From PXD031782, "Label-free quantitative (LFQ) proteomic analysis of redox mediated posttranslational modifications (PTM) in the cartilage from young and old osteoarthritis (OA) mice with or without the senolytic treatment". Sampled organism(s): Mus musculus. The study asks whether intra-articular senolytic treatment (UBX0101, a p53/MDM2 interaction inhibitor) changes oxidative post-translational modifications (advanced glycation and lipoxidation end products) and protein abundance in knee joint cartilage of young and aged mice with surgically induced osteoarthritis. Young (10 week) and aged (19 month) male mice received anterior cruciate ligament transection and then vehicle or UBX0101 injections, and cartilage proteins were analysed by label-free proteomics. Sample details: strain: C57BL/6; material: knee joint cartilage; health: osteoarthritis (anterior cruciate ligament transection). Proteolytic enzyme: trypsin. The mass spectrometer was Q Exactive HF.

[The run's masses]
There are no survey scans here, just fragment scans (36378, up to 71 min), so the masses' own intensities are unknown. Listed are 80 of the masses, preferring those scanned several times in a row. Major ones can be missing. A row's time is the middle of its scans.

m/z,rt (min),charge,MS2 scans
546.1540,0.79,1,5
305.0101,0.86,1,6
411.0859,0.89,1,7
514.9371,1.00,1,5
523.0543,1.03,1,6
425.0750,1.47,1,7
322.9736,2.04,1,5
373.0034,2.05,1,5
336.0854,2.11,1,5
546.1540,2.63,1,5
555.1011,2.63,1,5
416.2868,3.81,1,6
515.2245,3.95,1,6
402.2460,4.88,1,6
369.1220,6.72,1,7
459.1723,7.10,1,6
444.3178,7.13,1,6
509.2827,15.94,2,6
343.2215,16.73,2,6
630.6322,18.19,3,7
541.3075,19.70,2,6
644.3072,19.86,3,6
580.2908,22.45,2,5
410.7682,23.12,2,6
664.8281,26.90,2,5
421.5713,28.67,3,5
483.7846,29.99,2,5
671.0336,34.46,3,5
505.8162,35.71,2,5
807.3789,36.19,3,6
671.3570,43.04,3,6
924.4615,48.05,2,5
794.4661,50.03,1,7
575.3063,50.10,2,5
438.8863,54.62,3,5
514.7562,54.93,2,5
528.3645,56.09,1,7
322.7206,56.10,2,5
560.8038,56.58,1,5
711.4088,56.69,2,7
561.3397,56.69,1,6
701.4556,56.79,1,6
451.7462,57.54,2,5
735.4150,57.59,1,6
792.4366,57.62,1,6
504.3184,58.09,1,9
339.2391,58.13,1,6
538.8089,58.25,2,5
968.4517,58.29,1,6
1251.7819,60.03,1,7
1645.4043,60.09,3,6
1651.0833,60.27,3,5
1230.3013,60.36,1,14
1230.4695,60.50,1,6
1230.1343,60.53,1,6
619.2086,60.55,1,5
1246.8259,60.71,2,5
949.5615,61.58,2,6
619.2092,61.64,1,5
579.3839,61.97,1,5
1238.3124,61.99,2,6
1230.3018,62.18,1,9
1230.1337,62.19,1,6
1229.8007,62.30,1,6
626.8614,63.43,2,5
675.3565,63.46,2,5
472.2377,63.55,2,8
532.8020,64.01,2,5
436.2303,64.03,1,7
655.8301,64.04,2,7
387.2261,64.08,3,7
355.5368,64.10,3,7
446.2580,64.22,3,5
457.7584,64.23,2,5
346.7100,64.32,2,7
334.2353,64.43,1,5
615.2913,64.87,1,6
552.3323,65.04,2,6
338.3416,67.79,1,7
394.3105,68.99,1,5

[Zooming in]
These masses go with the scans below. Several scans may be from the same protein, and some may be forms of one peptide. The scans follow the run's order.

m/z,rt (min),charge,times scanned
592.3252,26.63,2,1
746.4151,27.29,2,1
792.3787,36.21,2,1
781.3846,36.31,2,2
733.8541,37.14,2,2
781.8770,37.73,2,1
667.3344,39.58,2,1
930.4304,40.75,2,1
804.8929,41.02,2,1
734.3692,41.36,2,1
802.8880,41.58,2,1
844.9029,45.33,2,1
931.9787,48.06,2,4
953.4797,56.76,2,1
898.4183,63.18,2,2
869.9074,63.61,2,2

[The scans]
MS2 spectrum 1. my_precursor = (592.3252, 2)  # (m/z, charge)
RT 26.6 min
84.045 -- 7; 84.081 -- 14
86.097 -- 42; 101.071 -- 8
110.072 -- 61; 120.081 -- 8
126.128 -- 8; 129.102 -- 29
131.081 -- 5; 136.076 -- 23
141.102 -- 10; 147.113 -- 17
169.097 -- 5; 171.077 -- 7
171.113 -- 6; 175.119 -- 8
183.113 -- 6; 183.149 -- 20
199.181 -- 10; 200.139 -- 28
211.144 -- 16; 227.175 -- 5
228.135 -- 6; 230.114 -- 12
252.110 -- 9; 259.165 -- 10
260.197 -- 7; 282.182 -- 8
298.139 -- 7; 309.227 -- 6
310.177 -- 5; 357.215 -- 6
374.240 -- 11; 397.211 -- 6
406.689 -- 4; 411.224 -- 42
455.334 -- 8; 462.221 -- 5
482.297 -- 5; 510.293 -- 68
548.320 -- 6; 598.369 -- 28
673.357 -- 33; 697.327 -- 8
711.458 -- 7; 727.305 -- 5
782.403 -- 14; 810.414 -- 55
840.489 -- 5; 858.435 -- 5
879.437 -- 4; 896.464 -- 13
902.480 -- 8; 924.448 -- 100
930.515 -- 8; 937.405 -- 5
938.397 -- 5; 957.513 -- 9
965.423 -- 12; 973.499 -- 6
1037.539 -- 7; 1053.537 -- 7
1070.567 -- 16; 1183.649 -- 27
Identified fragments: 175.119 is y(1) +R; 598.369 is y(5); 711.458 is y(6) +I; 840.489 is y(7) +E; 782.403 is b(7); 896.464 is b(8) +N; 879.437 is b(8)-NH3; 131.081 is a(1); 1183.649 is precursor; 84.045 is immonium E-H2O; 86.097 is immonium L/I; 101.071 is immonium Q
ID: [Carbamidomethyl]-TGQEIPVNLR [very low, 30%]
Protein: Cytosolic non-specific dipeptidase (Cndp2, Q9D1A2), if the peptide is right

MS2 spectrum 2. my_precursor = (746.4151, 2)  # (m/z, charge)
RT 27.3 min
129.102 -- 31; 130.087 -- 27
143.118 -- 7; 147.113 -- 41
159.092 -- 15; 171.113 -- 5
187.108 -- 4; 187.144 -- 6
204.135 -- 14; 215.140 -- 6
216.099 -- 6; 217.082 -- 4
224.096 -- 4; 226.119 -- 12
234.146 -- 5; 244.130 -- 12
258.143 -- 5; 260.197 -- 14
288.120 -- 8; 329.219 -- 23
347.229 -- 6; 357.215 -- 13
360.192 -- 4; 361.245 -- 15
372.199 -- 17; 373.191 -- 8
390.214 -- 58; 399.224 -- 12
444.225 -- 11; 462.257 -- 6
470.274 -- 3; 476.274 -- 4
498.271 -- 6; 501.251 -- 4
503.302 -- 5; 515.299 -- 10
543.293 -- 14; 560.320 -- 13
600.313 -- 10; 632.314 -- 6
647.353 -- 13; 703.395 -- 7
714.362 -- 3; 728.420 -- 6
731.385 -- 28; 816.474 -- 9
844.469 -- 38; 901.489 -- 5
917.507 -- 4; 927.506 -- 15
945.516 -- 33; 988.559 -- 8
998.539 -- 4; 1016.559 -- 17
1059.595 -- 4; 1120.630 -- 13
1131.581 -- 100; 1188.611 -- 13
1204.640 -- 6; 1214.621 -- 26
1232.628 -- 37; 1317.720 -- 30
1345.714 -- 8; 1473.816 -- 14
Identified fragments: 147.113 is y(1) +K; 260.197 is y(2) +L; 361.245 is y(3) +T; 476.274 is y(4) +D; 1120.630 is y(10); 216.099 is b(2) +SQ; 372.199 is b(3) +R; 632.314 is b(5) +PY; 731.385 is b(6) +V; 844.469 is b(7) +L; 945.516 is b(8) +T; 1016.559 is b(9) +A; 1131.581 is b(10) +D; 1232.628 is b(11) +T; 1345.714 is b(12) +L; 129.102 is y(1)-H2O; 130.087 is y(1)-NH3; 714.362 is b(6)-NH3; 927.506 is b(8)-H2O; 998.539 is b(9)-H2O; 1214.621 is b(11)-H2O; 816.474 is a(7); 988.559 is a(9); 1204.640 is a(11); 1317.720 is a(12); 187.144 is int LT-CO; 215.140 is int LT; 217.082 is int DT; 288.120 is int TAD; 360.192 is int PYV
ID: SQRPYVLTADTLK [very high, 99%]
Protein: Collagen alpha-3(VI) chain (Col6a3, E9PWQ3)

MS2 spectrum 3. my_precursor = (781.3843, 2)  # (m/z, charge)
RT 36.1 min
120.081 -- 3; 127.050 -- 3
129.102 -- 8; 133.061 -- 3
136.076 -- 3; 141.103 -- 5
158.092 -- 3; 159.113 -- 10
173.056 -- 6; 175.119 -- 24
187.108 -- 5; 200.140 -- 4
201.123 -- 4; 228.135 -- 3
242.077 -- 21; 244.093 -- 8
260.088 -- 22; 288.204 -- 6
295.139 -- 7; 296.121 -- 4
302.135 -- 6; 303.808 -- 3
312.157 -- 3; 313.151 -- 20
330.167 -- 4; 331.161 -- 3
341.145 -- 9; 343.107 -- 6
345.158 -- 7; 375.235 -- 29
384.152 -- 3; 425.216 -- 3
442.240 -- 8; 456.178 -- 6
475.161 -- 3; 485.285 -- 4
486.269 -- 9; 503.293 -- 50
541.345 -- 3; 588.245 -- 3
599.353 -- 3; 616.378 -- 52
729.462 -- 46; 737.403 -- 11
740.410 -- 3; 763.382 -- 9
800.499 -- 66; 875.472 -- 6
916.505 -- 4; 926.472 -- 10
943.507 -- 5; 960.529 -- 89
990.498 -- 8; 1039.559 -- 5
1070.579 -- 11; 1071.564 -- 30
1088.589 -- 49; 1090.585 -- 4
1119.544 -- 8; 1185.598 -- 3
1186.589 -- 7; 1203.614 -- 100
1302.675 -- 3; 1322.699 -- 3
Identified fragments: 175.119 is y(1) +R; 288.204 is y(2) +I; 375.235 is y(3) +S; 503.293 is y(4) +Q; 616.378 is y(5) +I; 729.462 is y(6) +L; 800.499 is y(7) +A; 960.529 is y(8) +C[Carbamidomethyl]; 1088.589 is y(9) +Q; 1203.614 is y(10) +D; 1302.675 is y(11) +V; 173.056 is b(2) +GD; 260.088 is b(3) +S; 158.092 is y(1)-NH3; 485.285 is y(4)-H2O; 486.269 is y(4)-NH3; 599.353 is y(5)-NH3; 943.507 is y(8)-NH3; 1070.579 is y(9)-H2O; 1071.564 is y(9)-NH3; 1185.598 is y(10)-H2O; 1186.589 is y(10)-NH3; 242.077 is b(3)-H2O; 341.145 is b(4)-H2O; 159.113 is int SV-CO; 187.108 is int SV; 201.123 is int SI; 244.093 is int DQ; 302.135 is int DSV; 345.158 is int C[Carbamidomethyl]AL; 475.161 is int DQC[Carbamidomethyl]A
ID: GDSVDQC[Carbamidomethyl]ALIQSIR [very high, 99%]
Protein: Collagen alpha-3(VI) chain (Col6a3, E9PWQ3)

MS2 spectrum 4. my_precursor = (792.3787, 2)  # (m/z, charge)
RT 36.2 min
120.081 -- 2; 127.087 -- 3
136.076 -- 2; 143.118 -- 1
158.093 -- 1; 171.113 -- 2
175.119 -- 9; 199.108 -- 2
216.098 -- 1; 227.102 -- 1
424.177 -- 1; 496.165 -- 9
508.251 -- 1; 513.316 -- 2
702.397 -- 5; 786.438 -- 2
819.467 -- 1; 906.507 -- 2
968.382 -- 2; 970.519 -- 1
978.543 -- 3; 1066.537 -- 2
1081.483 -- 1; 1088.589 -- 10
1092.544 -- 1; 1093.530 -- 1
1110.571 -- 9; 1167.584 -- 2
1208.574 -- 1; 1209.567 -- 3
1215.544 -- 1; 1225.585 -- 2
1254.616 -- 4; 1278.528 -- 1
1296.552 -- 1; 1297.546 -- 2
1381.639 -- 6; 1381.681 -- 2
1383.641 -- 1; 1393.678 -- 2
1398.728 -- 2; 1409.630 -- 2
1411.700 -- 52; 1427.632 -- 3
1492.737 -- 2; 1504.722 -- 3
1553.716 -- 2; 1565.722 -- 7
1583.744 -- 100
Identified fragments: 175.119 is y(1) +R; 1088.589 is y(9); 1411.700 is y(12) +SVD[Cation:Na]; 496.165 is b(5); 968.382 is b(9); 1296.552 is b(12) +IQS; 1409.630 is b(13) +I; 158.093 is y(1)-NH3; 1208.574 is y(10)-NH3; 1393.678 is y(12)-H2O; 1381.639 is a(13); 1583.744 is precursor; 1297.546 is b(12)+i
ID: GDSVDQC[Carbamidomethyl]ALIQSIR with a sodium ion in place of a proton (+21.982 Da); the site is not settled [low, 40%]
Protein: Collagen alpha-3(VI) chain (Col6a3, E9PWQ3), if the peptide is right

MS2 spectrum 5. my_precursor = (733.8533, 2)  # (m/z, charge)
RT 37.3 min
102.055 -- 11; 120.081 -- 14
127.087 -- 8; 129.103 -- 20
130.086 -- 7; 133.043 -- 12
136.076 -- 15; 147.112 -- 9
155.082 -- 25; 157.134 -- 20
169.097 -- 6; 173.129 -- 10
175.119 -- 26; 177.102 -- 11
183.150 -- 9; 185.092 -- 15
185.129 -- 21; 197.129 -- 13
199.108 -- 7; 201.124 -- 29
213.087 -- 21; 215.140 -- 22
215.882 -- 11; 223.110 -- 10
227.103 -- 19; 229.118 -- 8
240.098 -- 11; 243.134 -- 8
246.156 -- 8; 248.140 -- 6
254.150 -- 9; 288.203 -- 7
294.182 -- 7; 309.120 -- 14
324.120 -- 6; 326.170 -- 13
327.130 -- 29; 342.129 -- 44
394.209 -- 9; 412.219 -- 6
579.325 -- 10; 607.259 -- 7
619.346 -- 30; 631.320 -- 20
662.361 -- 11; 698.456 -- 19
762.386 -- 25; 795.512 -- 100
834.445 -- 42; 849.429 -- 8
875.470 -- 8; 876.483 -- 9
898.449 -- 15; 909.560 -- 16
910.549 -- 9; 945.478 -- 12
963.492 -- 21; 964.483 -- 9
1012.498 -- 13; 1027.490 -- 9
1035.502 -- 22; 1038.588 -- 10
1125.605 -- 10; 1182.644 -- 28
Identified fragments: 147.112 is y(1) +K; 294.182 is y(2) +F; 619.346 is y(5) +PEV; 849.429 is y(7) +TE; 1012.498 is y(8) +Y; 213.087 is b(2) +DP; 342.129 is b(3) +E; 129.103 is y(1)-H2O; 130.086 is y(1)-NH3; 324.120 is b(3)-H2O; 185.092 is a(2); 102.055 is immonium E; 120.081 is immonium F; 136.076 is immonium Y
ID: DPEIYTEPEVFK [high, 85%]
Protein: Prostacyclin synthase (Ptgis, O35074)

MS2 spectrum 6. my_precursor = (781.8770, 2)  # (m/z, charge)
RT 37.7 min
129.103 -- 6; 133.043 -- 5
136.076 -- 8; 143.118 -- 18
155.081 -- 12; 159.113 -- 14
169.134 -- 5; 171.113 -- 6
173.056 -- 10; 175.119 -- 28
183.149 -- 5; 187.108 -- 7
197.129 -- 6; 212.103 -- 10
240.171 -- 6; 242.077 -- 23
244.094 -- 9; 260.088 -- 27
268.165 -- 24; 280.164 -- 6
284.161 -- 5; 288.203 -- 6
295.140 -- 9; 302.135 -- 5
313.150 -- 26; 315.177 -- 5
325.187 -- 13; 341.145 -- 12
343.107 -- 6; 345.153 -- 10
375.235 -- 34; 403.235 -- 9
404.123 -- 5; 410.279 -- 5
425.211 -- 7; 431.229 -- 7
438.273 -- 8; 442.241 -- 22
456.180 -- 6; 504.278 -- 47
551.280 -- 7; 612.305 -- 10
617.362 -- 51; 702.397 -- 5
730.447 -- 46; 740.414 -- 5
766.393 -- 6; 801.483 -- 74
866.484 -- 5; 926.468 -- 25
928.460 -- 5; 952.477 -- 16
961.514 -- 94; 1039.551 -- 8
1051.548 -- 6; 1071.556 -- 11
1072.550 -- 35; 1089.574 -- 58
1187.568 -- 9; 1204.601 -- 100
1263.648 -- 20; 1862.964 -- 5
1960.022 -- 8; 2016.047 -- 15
Against scan 3, the neutral mass is about 0.99 Da heavier. Recurring here: scan 3's b(2), b(3), y(1), y(2) and y(3). Shifted by that mass: that scan's y(4) to 504.278, y(5) to 617.362, y(6) to 730.447, y(7) to 801.483, y(8) to 961.514.
Identified fragments: 175.119 is y(1) +R; 288.203 is y(2) +I; 375.235 is y(3) +S; 504.278 is y(4) +Q[Deamidated]; 617.362 is y(5) +I; 730.447 is y(6) +L; 801.483 is y(7) +A; 961.514 is y(8) +C[Carbamidomethyl]; 1089.574 is y(9) +Q; 1204.601 is y(10) +D; 173.056 is b(2) +GD; 260.088 is b(3) +S; 1071.556 is y(9)-H2O; 1072.550 is y(9)-NH3; 1187.568 is y(10)-NH3; 242.077 is b(3)-H2O; 341.145 is b(4)-H2O; 159.113 is int SV-CO; 187.108 is int SV; 244.094 is int DQ; 302.135 is int DSV; 404.123 is int DQC[Carbamidomethyl]; 133.043 is immonium C(cam)
ID: GDSVDQC[Carbamidomethyl]ALIQ[Deamidated]SIR [very high, 99%]
Protein: Collagen alpha-3(VI) chain (Col6a3, E9PWQ3)

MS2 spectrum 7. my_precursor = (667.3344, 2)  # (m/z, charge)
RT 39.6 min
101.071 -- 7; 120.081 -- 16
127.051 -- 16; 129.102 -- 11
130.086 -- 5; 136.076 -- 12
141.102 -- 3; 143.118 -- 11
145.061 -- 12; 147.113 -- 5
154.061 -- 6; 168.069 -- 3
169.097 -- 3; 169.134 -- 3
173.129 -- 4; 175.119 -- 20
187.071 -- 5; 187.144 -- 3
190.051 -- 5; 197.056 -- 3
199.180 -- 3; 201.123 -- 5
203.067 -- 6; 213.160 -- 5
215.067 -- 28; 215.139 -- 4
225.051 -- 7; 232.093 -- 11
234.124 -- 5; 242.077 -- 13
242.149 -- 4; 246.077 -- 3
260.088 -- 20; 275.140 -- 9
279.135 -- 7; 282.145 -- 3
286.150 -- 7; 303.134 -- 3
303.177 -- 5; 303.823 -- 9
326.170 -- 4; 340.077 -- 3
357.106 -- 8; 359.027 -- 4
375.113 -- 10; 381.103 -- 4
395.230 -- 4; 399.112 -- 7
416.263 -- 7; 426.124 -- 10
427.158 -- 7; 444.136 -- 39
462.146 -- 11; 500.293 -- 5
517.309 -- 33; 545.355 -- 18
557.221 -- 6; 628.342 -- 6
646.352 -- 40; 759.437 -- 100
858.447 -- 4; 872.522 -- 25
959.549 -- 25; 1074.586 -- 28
Identified fragments: 175.119 is y(1) +R; 303.177 is y(2) +Q; 416.263 is y(3) +L; 517.309 is y(4) +T; 646.352 is y(5) +E; 759.437 is y(6) +L; 872.522 is y(7) +I; 959.549 is y(8) +S; 1074.586 is y(9) +D; 260.088 is b(2) +[Carbamidomethyl]-DS; 375.113 is b(3) +D; 462.146 is b(4) +S; 286.150 is y(2)-NH3; 628.342 is y(5)-H2O; 242.077 is b(2)-H2O; 357.106 is b(3)-H2O; 444.136 is b(4)-H2O; 557.221 is b(5)-H2O; 145.061 is a(1); 232.093 is a(2); 173.129 is int SI-CO; 187.144 is int TL-CO; 201.123 is int SI; 203.067 is int SD; 215.139 is int TL; 242.149 is int LQ; 101.071 is immonium Q
ID: [Carbamidomethyl]-DSDSILETLQR [moderate, 70%]
Protein: NADH dehydrogenase [ubiquinone] flavoprotein 2, mitochondrial (Ndufv2, Q9D6J6), if the peptide is right

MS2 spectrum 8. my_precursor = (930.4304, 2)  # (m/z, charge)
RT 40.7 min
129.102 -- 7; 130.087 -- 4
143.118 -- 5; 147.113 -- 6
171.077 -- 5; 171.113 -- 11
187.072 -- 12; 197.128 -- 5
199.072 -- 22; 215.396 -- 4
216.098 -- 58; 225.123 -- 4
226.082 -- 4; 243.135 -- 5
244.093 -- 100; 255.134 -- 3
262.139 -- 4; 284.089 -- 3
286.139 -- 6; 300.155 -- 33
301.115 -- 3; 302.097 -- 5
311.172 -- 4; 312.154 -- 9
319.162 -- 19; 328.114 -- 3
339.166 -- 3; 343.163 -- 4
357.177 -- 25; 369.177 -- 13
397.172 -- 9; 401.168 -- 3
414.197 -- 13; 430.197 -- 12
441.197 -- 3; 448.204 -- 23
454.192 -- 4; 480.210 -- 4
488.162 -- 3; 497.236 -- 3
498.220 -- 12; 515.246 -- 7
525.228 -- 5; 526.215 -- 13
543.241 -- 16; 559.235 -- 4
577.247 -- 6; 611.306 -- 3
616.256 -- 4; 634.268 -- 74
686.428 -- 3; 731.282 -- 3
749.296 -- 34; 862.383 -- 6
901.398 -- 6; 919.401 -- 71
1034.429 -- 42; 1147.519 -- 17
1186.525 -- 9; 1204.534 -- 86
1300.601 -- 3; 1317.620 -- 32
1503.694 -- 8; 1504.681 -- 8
Identified fragments: 147.113 is y(1) +K; 262.139 is y(2) +D; 319.162 is y(3) +G; 448.204 is y(4) +E; 577.247 is y(5) +E; 634.268 is y(6) +G; 749.296 is y(7) +D; 862.383 is y(8) +L; 919.401 is y(9) +G; 1034.429 is y(10) +D; 1147.519 is y(11) +L; 1204.534 is y(12) +G; 1317.620 is y(13) +I; 1503.694 is y(15) +GE; 244.093 is b(2) +[Carbamidomethyl]-GE; 357.177 is b(3) +L; 414.197 is b(4) +G; 543.241 is b(5) +E; 129.102 is y(1)-H2O; 130.087 is y(1)-NH3; 430.197 is y(4)-H2O; 559.235 is y(5)-H2O; 616.256 is y(6)-H2O; 731.282 is y(7)-H2O; 901.398 is y(9)-H2O; 1186.525 is y(12)-H2O; 1300.601 is y(13)-NH3; 226.082 is b(2)-H2O; 339.166 is b(3)-H2O; 525.228 is b(5)-H2O; 216.098 is a(2); 515.246 is a(5); 143.118 is int LG-CO; 171.113 is int LG; 187.072 is int GE; 225.123 is int EL-H2O; 243.135 is int EL; 284.089 is int DGE-H2O; 286.139 is int GLD; 300.155 is int ELG; 302.097 is int DGE; 343.163 is int GLDG; 401.168 is int DGLD
ID: [Carbamidomethyl]-GELGEIGLDGLDGEEGDK [low, 45%] / GE[Carbamidomethyl]LGEIGLDGLDGEEGDK [very low, 15%]
The site of the modification is ambiguous.
Protein: Collagen alpha-3(VI) chain (Col6a3, E9PWQ3), if the peptide is right

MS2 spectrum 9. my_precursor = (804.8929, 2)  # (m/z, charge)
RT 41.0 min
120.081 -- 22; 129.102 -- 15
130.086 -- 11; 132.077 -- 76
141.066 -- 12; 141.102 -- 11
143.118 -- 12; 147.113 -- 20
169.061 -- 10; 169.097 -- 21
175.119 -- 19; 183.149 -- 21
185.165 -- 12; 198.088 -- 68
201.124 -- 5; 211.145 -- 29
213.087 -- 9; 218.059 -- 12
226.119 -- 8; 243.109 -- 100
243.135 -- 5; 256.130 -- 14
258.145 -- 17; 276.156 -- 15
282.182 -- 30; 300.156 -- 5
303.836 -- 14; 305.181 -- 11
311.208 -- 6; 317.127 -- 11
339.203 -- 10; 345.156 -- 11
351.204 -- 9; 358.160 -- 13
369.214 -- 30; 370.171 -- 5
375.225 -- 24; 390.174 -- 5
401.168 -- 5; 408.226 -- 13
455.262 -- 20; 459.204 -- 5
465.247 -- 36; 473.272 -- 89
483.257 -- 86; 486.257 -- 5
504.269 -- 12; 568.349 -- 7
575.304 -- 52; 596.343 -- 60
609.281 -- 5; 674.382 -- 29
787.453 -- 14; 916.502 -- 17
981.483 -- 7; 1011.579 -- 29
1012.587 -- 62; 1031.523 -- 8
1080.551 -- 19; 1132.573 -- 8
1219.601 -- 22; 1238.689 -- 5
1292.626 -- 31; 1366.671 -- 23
Identified fragments: 147.113 is y(1) +K; 276.156 is y(2) +E; 375.225 is y(3) +V; 504.269 is y(4) +E; 575.304 is y(5) +A; 674.382 is y(6) +V; 787.453 is y(7) +L; 916.502 is y(8) +E; 1031.523 is y(9) +D; 1132.573 is y(10) +T; 1219.601 is y(11) +S; 1366.671 is y(12) +F; 243.109 is b(2) +[Carbamidomethyl]-GQ; 390.174 is b(3) +F; 129.102 is y(1)-H2O; 130.086 is y(1)-NH3; 258.145 is y(2)-H2O; 486.257 is y(4)-H2O; 459.204 is b(4)-H2O; 300.156 is int VAE; 358.160 is int DEL; 120.081 is immonium F
ID: [Carbamidomethyl]-GQFSTDELVAEVEK [moderate, 70%]
Protein: Clathrin heavy chain 1 (Cltc, Q68FD5), if the peptide is right

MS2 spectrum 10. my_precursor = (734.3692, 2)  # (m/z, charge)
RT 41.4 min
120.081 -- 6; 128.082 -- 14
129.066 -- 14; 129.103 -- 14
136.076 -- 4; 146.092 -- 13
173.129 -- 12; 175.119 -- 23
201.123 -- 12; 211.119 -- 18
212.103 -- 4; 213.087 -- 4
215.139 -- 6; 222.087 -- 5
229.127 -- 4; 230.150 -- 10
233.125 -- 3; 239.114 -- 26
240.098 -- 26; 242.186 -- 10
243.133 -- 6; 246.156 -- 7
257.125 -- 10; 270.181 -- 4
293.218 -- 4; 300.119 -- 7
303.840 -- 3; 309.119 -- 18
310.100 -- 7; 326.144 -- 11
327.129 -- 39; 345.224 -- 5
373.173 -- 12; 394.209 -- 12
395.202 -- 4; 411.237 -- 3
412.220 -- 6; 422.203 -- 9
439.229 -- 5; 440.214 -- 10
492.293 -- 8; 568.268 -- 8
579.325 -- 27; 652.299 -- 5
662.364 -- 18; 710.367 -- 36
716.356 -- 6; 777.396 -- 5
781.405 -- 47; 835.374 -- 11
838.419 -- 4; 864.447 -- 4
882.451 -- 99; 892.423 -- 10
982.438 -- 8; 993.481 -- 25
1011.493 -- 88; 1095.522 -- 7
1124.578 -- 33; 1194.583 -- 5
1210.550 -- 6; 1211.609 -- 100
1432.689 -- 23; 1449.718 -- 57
Identified fragments: 175.119 is y(1) +R; 246.156 is y(2) +A; 345.224 is y(3) +V; 492.293 is y(4) +F; 579.325 is y(5) +S; 710.367 is y(6) +M; 781.405 is y(7) +A; 882.451 is y(8) +T; 1011.493 is y(9) +E; 1124.578 is y(10) +L; 1211.609 is y(11) +S; 257.125 is b(2) +QQ; 864.447 is y(8)-H2O; 993.481 is y(9)-H2O; 1194.583 is y(11)-NH3; 239.114 is b(2)-H2O; 240.098 is b(2)-NH3; 326.144 is b(3)-H2O; 327.129 is b(3)-NH3; 439.229 is b(4)-H2O; 440.214 is b(4)-NH3; 568.268 is b(5)-H2O; 229.127 is a(2); 173.129 is int SL-CO; 201.123 is int SL; 215.139 is int LE-CO; 243.133 is int LE; 120.081 is immonium F
ID: QQSLETAMSFVAR [very high, 99%]
Protein: Collagen alpha-3(VI) chain (Col6a3, E9PWQ3)

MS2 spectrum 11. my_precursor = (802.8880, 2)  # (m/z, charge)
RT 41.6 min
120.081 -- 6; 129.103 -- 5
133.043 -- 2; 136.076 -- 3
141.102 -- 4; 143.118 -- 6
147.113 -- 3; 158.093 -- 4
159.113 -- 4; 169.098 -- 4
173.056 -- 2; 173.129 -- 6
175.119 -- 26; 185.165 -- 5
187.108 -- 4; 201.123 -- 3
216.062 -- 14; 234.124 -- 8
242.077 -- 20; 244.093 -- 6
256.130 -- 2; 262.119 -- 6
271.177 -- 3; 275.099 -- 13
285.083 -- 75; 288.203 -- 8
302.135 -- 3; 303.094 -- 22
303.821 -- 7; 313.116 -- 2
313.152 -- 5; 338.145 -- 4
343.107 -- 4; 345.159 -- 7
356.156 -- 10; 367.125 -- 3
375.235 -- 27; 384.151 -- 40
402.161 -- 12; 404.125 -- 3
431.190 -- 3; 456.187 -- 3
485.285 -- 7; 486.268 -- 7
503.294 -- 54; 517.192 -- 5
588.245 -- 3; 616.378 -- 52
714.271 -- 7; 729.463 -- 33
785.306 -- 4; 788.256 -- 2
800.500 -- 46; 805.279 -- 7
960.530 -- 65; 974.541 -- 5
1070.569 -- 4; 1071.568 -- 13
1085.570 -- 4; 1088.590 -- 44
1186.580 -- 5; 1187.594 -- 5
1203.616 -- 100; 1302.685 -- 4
Compared with scan 3, this peptide measures about 43.01 Da heavier. Recurring here: that scan's y(4), y(5), y(6), y(7), y(8), y(9), y(10) and y(11). Moved by the same mass: scan 3's b(2) to 216.062, b(3) to 303.094.
Identified fragments: 175.119 is y(1) +R; 288.203 is y(2) +I; 375.235 is y(3) +S; 503.294 is y(4) +Q; 616.378 is y(5) +I; 729.463 is y(6) +L; 800.500 is y(7) +A; 960.530 is y(8) +C[Carbamidomethyl]; 1088.590 is y(9) +Q; 1203.616 is y(10) +D; 1302.685 is y(11) +V; 216.062 is b(2) +[Carbamyl]-GD; 303.094 is b(3) +S; 402.161 is b(4) +V; 517.192 is b(5) +D; 805.279 is b(7) +QC[Carbamidomethyl]; 158.093 is y(1)-NH3; 271.177 is y(2)-NH3; 485.285 is y(4)-H2O; 486.268 is y(4)-NH3; 1070.569 is y(9)-H2O; 1071.568 is y(9)-NH3; 1186.580 is y(10)-NH3; 285.083 is b(3)-H2O; 384.151 is b(4)-H2O; 788.256 is b(7)-NH3; 275.099 is a(3); 159.113 is int SV-CO; 169.098 is int SV-H2O; 173.129 is int SI-CO; 187.108 is int SV; 201.123 is int SI; 244.093 is int DQ; 302.135 is int DSV; 345.159 is int C[Carbamidomethyl]AL; 404.125 is int DQC[Carbamidomethyl]; 133.043 is immonium C(cam); 1187.594 is y(10)-NH3+i
ID: [Carbamyl]-GDSVDQC[Carbamidomethyl]ALIQSIR [high, 85%]
Protein: Collagen alpha-3(VI) chain (Col6a3, E9PWQ3)

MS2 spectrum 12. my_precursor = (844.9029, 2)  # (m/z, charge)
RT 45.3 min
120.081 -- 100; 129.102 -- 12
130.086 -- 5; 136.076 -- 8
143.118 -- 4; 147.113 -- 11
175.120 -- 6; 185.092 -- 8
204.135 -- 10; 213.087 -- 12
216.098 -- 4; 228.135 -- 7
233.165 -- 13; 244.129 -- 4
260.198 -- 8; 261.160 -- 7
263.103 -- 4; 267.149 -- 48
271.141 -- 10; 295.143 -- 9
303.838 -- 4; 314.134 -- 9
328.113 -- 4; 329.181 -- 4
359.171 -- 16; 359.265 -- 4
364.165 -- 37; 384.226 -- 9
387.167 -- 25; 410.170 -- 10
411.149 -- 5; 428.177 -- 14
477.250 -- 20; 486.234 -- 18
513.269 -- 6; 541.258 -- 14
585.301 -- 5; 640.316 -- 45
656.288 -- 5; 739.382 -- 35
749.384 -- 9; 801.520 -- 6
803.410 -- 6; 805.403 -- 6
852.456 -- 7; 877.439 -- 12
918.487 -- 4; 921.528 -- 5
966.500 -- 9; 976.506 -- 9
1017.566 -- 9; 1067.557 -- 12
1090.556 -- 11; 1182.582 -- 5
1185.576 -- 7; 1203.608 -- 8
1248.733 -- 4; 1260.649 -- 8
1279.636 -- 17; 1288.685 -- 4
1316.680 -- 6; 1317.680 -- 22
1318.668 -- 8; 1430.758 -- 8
Identified fragments: 147.113 is y(1) +K; 204.135 is y(2) +G; 364.165 is y(3) +C[Carbamidomethyl]; 477.250 is y(4) +L; 640.316 is y(5) +Y; 739.382 is y(6) +V; 966.500 is y(8) +NI; 1067.557 is y(9) +T; 1182.582 is y(10) +D; 1279.636 is y(11) +P; 295.143 is b(2) +FF; 410.170 is b(3) +D; 129.102 is y(1)-H2O; 130.086 is y(1)-NH3; 267.149 is a(2); 185.092 is int DP-CO; 213.087 is int DP; 216.098 is int TN; 228.135 is int NI; 263.103 is int FD; 314.134 is int PDT; 328.113 is int DPD; 329.181 is int TNI; 428.177 is int PDTN; 541.258 is int PDTNI; 120.081 is immonium F; 136.076 is immonium Y
ID: FFDPDTNIVYLC[Carbamidomethyl]GK [very high, 99%]
Protein: Coronin-1A (Coro1a, O89053)

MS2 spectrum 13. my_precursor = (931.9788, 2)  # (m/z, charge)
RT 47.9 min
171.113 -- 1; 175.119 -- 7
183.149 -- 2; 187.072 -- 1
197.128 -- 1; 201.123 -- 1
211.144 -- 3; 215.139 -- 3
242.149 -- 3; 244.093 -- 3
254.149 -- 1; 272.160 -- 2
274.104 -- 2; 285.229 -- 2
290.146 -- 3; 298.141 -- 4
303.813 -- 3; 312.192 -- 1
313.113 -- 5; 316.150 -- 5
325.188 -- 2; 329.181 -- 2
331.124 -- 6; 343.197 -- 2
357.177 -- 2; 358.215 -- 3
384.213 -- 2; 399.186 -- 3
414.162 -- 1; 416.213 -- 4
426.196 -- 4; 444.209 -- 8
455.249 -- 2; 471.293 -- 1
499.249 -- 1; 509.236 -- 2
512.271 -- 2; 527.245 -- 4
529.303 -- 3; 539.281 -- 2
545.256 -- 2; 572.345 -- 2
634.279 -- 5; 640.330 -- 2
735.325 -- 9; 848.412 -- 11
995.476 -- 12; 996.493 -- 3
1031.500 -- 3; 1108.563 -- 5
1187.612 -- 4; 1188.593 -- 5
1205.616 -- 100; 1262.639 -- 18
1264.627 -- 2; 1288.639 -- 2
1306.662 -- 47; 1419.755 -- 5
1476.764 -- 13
Identified fragments: 175.119 is y(1) +R; 290.146 is y(2) +D; 634.279 is y(5) +SQE; 735.325 is y(6) +T; 848.412 is y(7) +L; 995.476 is y(8) +F; 1108.563 is y(9) +L; 1205.616 is y(10) +P; 1306.662 is y(11) +T; 1419.755 is y(12) +I; 1476.764 is y(13) +G; 201.123 is b(2) +LS; 316.150 is b(3) +D; 444.209 is b(5) +AG; 1187.612 is y(10)-H2O; 1188.593 is y(10)-NH3; 298.141 is b(3)-H2O; 426.196 is b(5)-H2O; 539.281 is b(6)-H2O; 640.330 is b(7)-H2O; 416.213 is a(5); 171.113 is int GI; 183.149 is int PL-CO; 187.072 is int DA; 197.128 is int IT-H2O; 211.144 is int PL; 215.139 is int IT; 242.149 is int AGI; 244.093 is int DAG; 254.149 is int GIT-H2O; 272.160 is int GIT; 274.104 is int SDA; 312.192 is int ITP; 331.124 is int SDAG; 343.197 is int AGIT; 357.177 is int DAGI; 358.215 is int PLF; 471.293 is int PLFL; 572.345 is int PLFLT
ID: LSDAGITPLFLTSQEDR [very high, 99%]
Protein: Collagen alpha-3(VI) chain (Col6a3, E9PWQ3)

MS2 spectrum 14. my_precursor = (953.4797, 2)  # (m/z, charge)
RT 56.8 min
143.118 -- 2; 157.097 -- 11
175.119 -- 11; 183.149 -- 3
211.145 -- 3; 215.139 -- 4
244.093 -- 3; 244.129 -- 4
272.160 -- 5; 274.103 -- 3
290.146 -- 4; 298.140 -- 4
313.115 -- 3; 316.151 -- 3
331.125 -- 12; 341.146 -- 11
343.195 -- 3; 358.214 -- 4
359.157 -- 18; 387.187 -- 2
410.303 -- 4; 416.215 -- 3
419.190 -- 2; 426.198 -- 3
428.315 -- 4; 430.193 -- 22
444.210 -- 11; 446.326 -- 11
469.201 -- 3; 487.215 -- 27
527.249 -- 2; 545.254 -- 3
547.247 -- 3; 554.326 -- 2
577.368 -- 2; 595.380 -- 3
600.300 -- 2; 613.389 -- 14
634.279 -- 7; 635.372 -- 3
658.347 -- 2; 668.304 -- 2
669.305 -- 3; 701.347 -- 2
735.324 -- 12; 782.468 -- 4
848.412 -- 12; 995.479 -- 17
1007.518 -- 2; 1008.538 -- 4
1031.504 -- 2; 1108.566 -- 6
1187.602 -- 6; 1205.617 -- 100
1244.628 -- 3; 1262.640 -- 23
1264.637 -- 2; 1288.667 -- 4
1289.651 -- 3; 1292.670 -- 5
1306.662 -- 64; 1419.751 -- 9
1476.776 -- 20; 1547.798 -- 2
Compared with scan 13, the neutral mass is about 43.00 Da heavier. Shared peaks include scan 13's y(6), y(7), y(8), y(9), y(10), y(11), y(12) and y(13). Moved by the same mass: scan 13's b(2) to 244.129, b(3) to 359.157, b(5) to 487.215.
Identified fragments: 175.119 is y(1) +R; 290.146 is y(2) +D; 419.190 is y(3) +E; 547.247 is y(4) +Q; 634.279 is y(5) +S; 735.324 is y(6) +T; 848.412 is y(7) +L; 995.479 is y(8) +F; 1108.566 is y(9) +L; 1205.617 is y(10) +P; 1306.662 is y(11) +T; 1419.751 is y(12) +I; 1476.776 is y(13) +G; 1547.798 is y(14) +A; 157.097 is b(1) +[Carbamyl]-L; 244.129 is b(2) +S; 359.157 is b(3) +D; 430.193 is b(4) +A; 487.215 is b(5) +G; 600.300 is b(6) +I; 701.347 is b(7) +T; 1187.602 is y(10)-H2O; 341.146 is b(3)-H2O; 469.201 is b(5)-H2O; 183.149 is int PL-CO; 211.145 is int PL; 215.139 is int IT; 244.093 is int DAG; 272.160 is int GIT; 274.103 is int SDA; 331.125 is int SDAG; 343.195 is int AGIT; 358.214 is int PLF
ID: [Carbamyl]-LSDAGITPLFLTSQEDR [high, 90%]
Protein: Collagen alpha-3(VI) chain (Col6a3, E9PWQ3)

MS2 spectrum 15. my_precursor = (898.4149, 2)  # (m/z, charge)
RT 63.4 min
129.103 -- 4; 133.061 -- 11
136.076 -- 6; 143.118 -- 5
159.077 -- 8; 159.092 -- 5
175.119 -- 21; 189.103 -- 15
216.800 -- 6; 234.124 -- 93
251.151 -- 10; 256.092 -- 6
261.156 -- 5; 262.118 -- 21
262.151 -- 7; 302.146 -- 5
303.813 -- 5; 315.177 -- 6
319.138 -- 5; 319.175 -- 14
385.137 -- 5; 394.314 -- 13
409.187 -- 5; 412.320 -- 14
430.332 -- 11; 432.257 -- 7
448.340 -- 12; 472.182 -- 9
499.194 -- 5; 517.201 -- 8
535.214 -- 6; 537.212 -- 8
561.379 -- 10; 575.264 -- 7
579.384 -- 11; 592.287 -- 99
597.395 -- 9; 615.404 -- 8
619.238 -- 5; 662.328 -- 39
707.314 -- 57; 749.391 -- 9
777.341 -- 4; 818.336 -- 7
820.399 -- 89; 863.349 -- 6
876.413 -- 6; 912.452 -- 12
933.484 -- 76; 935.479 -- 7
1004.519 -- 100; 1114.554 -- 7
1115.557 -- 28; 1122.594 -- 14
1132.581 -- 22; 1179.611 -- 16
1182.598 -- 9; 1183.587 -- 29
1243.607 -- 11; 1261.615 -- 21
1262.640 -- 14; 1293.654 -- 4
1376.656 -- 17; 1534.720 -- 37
Identified fragments: 175.119 is y(1) +R; 262.151 is y(2) +S; 319.175 is y(3) +G; 432.257 is y(4) +L; 592.287 is y(5) +C[Carbamidomethyl]; 707.314 is y(6) +D; 820.399 is y(7) +I; 933.484 is y(8) +I; 1004.519 is y(9) +A; 1132.581 is y(10) +Q; 1261.615 is y(11) +E; 1376.656 is y(12) +D; 1534.720 is y(14) +GT; 262.118 is b(2) +[Carbamidomethyl]-GF; 319.138 is b(3) +G; 535.214 is b(5) +TD; 863.349 is b(8) +EQA; 302.146 is y(3)-NH3; 575.264 is y(5)-NH3; 1115.557 is y(10)-NH3; 1243.607 is y(11)-H2O; 517.201 is b(5)-H2O; 234.124 is a(2); 159.077 is int GT
ID: [Carbamidomethyl]-GFGTDEQAIIDC[Carbamidomethyl]LGSR [low, 60%]
Protein: Annexin A11 (Anxa11, P97384), if the peptide is right

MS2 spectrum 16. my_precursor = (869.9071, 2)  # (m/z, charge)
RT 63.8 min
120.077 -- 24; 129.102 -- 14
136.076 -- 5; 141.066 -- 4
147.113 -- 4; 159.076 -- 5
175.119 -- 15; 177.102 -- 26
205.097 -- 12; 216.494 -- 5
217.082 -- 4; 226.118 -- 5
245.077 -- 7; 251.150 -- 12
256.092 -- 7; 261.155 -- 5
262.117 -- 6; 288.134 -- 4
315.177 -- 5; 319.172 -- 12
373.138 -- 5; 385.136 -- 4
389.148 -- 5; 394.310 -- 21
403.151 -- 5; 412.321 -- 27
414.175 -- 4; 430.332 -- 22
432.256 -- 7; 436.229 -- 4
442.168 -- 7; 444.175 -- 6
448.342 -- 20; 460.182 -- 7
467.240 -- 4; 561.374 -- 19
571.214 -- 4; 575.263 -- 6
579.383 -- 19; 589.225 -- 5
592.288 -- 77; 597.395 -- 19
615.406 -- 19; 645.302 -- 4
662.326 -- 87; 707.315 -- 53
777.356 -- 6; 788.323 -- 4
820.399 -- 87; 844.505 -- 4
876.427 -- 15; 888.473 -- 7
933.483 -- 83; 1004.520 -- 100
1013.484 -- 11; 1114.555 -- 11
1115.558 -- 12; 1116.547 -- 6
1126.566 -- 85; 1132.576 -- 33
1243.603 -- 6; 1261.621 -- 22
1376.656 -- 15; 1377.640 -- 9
Identified fragments: 175.119 is y(1) +R; 319.172 is y(3) +GS; 432.256 is y(4) +L; 592.288 is y(5) +C[Carbamidomethyl]; 707.315 is y(6) +D; 820.399 is y(7) +I; 933.483 is y(8) +I; 1004.520 is y(9) +A; 1132.576 is y(10) +Q; 1261.621 is y(11) +E; 1376.656 is y(12) +D; 205.097 is b(2) +GF; 262.117 is b(3) +G; 575.263 is y(5)-NH3; 1115.558 is y(10)-NH3; 1243.603 is y(11)-H2O; 460.182 is b(5)-H2O; 589.225 is b(6)-H2O; 788.323 is b(8)-H2O; 177.102 is a(2); 141.066 is int GT-H2O; 159.076 is int GT; 217.082 is int TD; 245.077 is int DE; 373.138 is int DEQ; 389.148 is int IDC[Carbamidomethyl]; 444.175 is int DEQA
ID: GFGTDEQAIIDC[Carbamidomethyl]LGSR [very high, 99%]
Protein: Annexin A11 (Anxa11, P97384)

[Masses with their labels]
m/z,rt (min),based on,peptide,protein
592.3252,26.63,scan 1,[Carbamidomethyl]-TGQEIPVNLR (only a guess),"Cndp2, if the peptide is right"
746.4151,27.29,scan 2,SQRPYVLTADTLK,Col6a3
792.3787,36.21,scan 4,GDSVDQC[Carbamidomethyl]ALIQSIR with a sodium ion in place of a proton (+21.982 Da); the site is not settled (only a guess),"Col6a3, if the peptide is right"
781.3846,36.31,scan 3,GDSVDQC[Carbamidomethyl]ALIQSIR,Col6a3
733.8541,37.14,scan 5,DPEIYTEPEVFK,Ptgis
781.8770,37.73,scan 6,GDSVDQC[Carbamidomethyl]ALIQ[Deamidated]SIR,Col6a3
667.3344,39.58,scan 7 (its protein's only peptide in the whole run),[Carbamidomethyl]-DSDSILETLQR (uncertain),"Ndufv2, if the peptide is right (rests on one peptide)"
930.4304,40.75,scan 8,[Carbamidomethyl]-GELGEIGLDGLDGEEGDK (only a guess),"Col6a3, if the peptide is right"
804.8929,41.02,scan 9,[Carbamidomethyl]-GQFSTDELVAEVEK (uncertain),"Cltc, if the peptide is right"
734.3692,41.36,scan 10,QQSLETAMSFVAR,Col6a3
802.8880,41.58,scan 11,[Carbamyl]-GDSVDQC[Carbamidomethyl]ALIQSIR,Col6a3
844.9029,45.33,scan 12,FFDPDTNIVYLC[Carbamidomethyl]GK,Coro1a
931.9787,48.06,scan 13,LSDAGITPLFLTSQEDR,Col6a3
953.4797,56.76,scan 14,[Carbamyl]-LSDAGITPLFLTSQEDR,Col6a3
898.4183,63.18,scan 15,[Carbamidomethyl]-GFGTDEQAIIDC[Carbamidomethyl]LGSR (uncertain),"Anxa11, if the peptide is right"
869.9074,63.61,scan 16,GFGTDEQAIIDC[Carbamidomethyl]LGSR,Anxa11

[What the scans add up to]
- Scans 2, 3, 6, 10, 11, 13 and 14: 4 peptides of Collagen alpha-3(VI) chain (Col6a3, E9PWQ3). These scans cover residues 1916-1928, 2368-2381, 2481-2493 and 2530-2546 of its 3284 residues. Scans 4 and 8 may belong here too.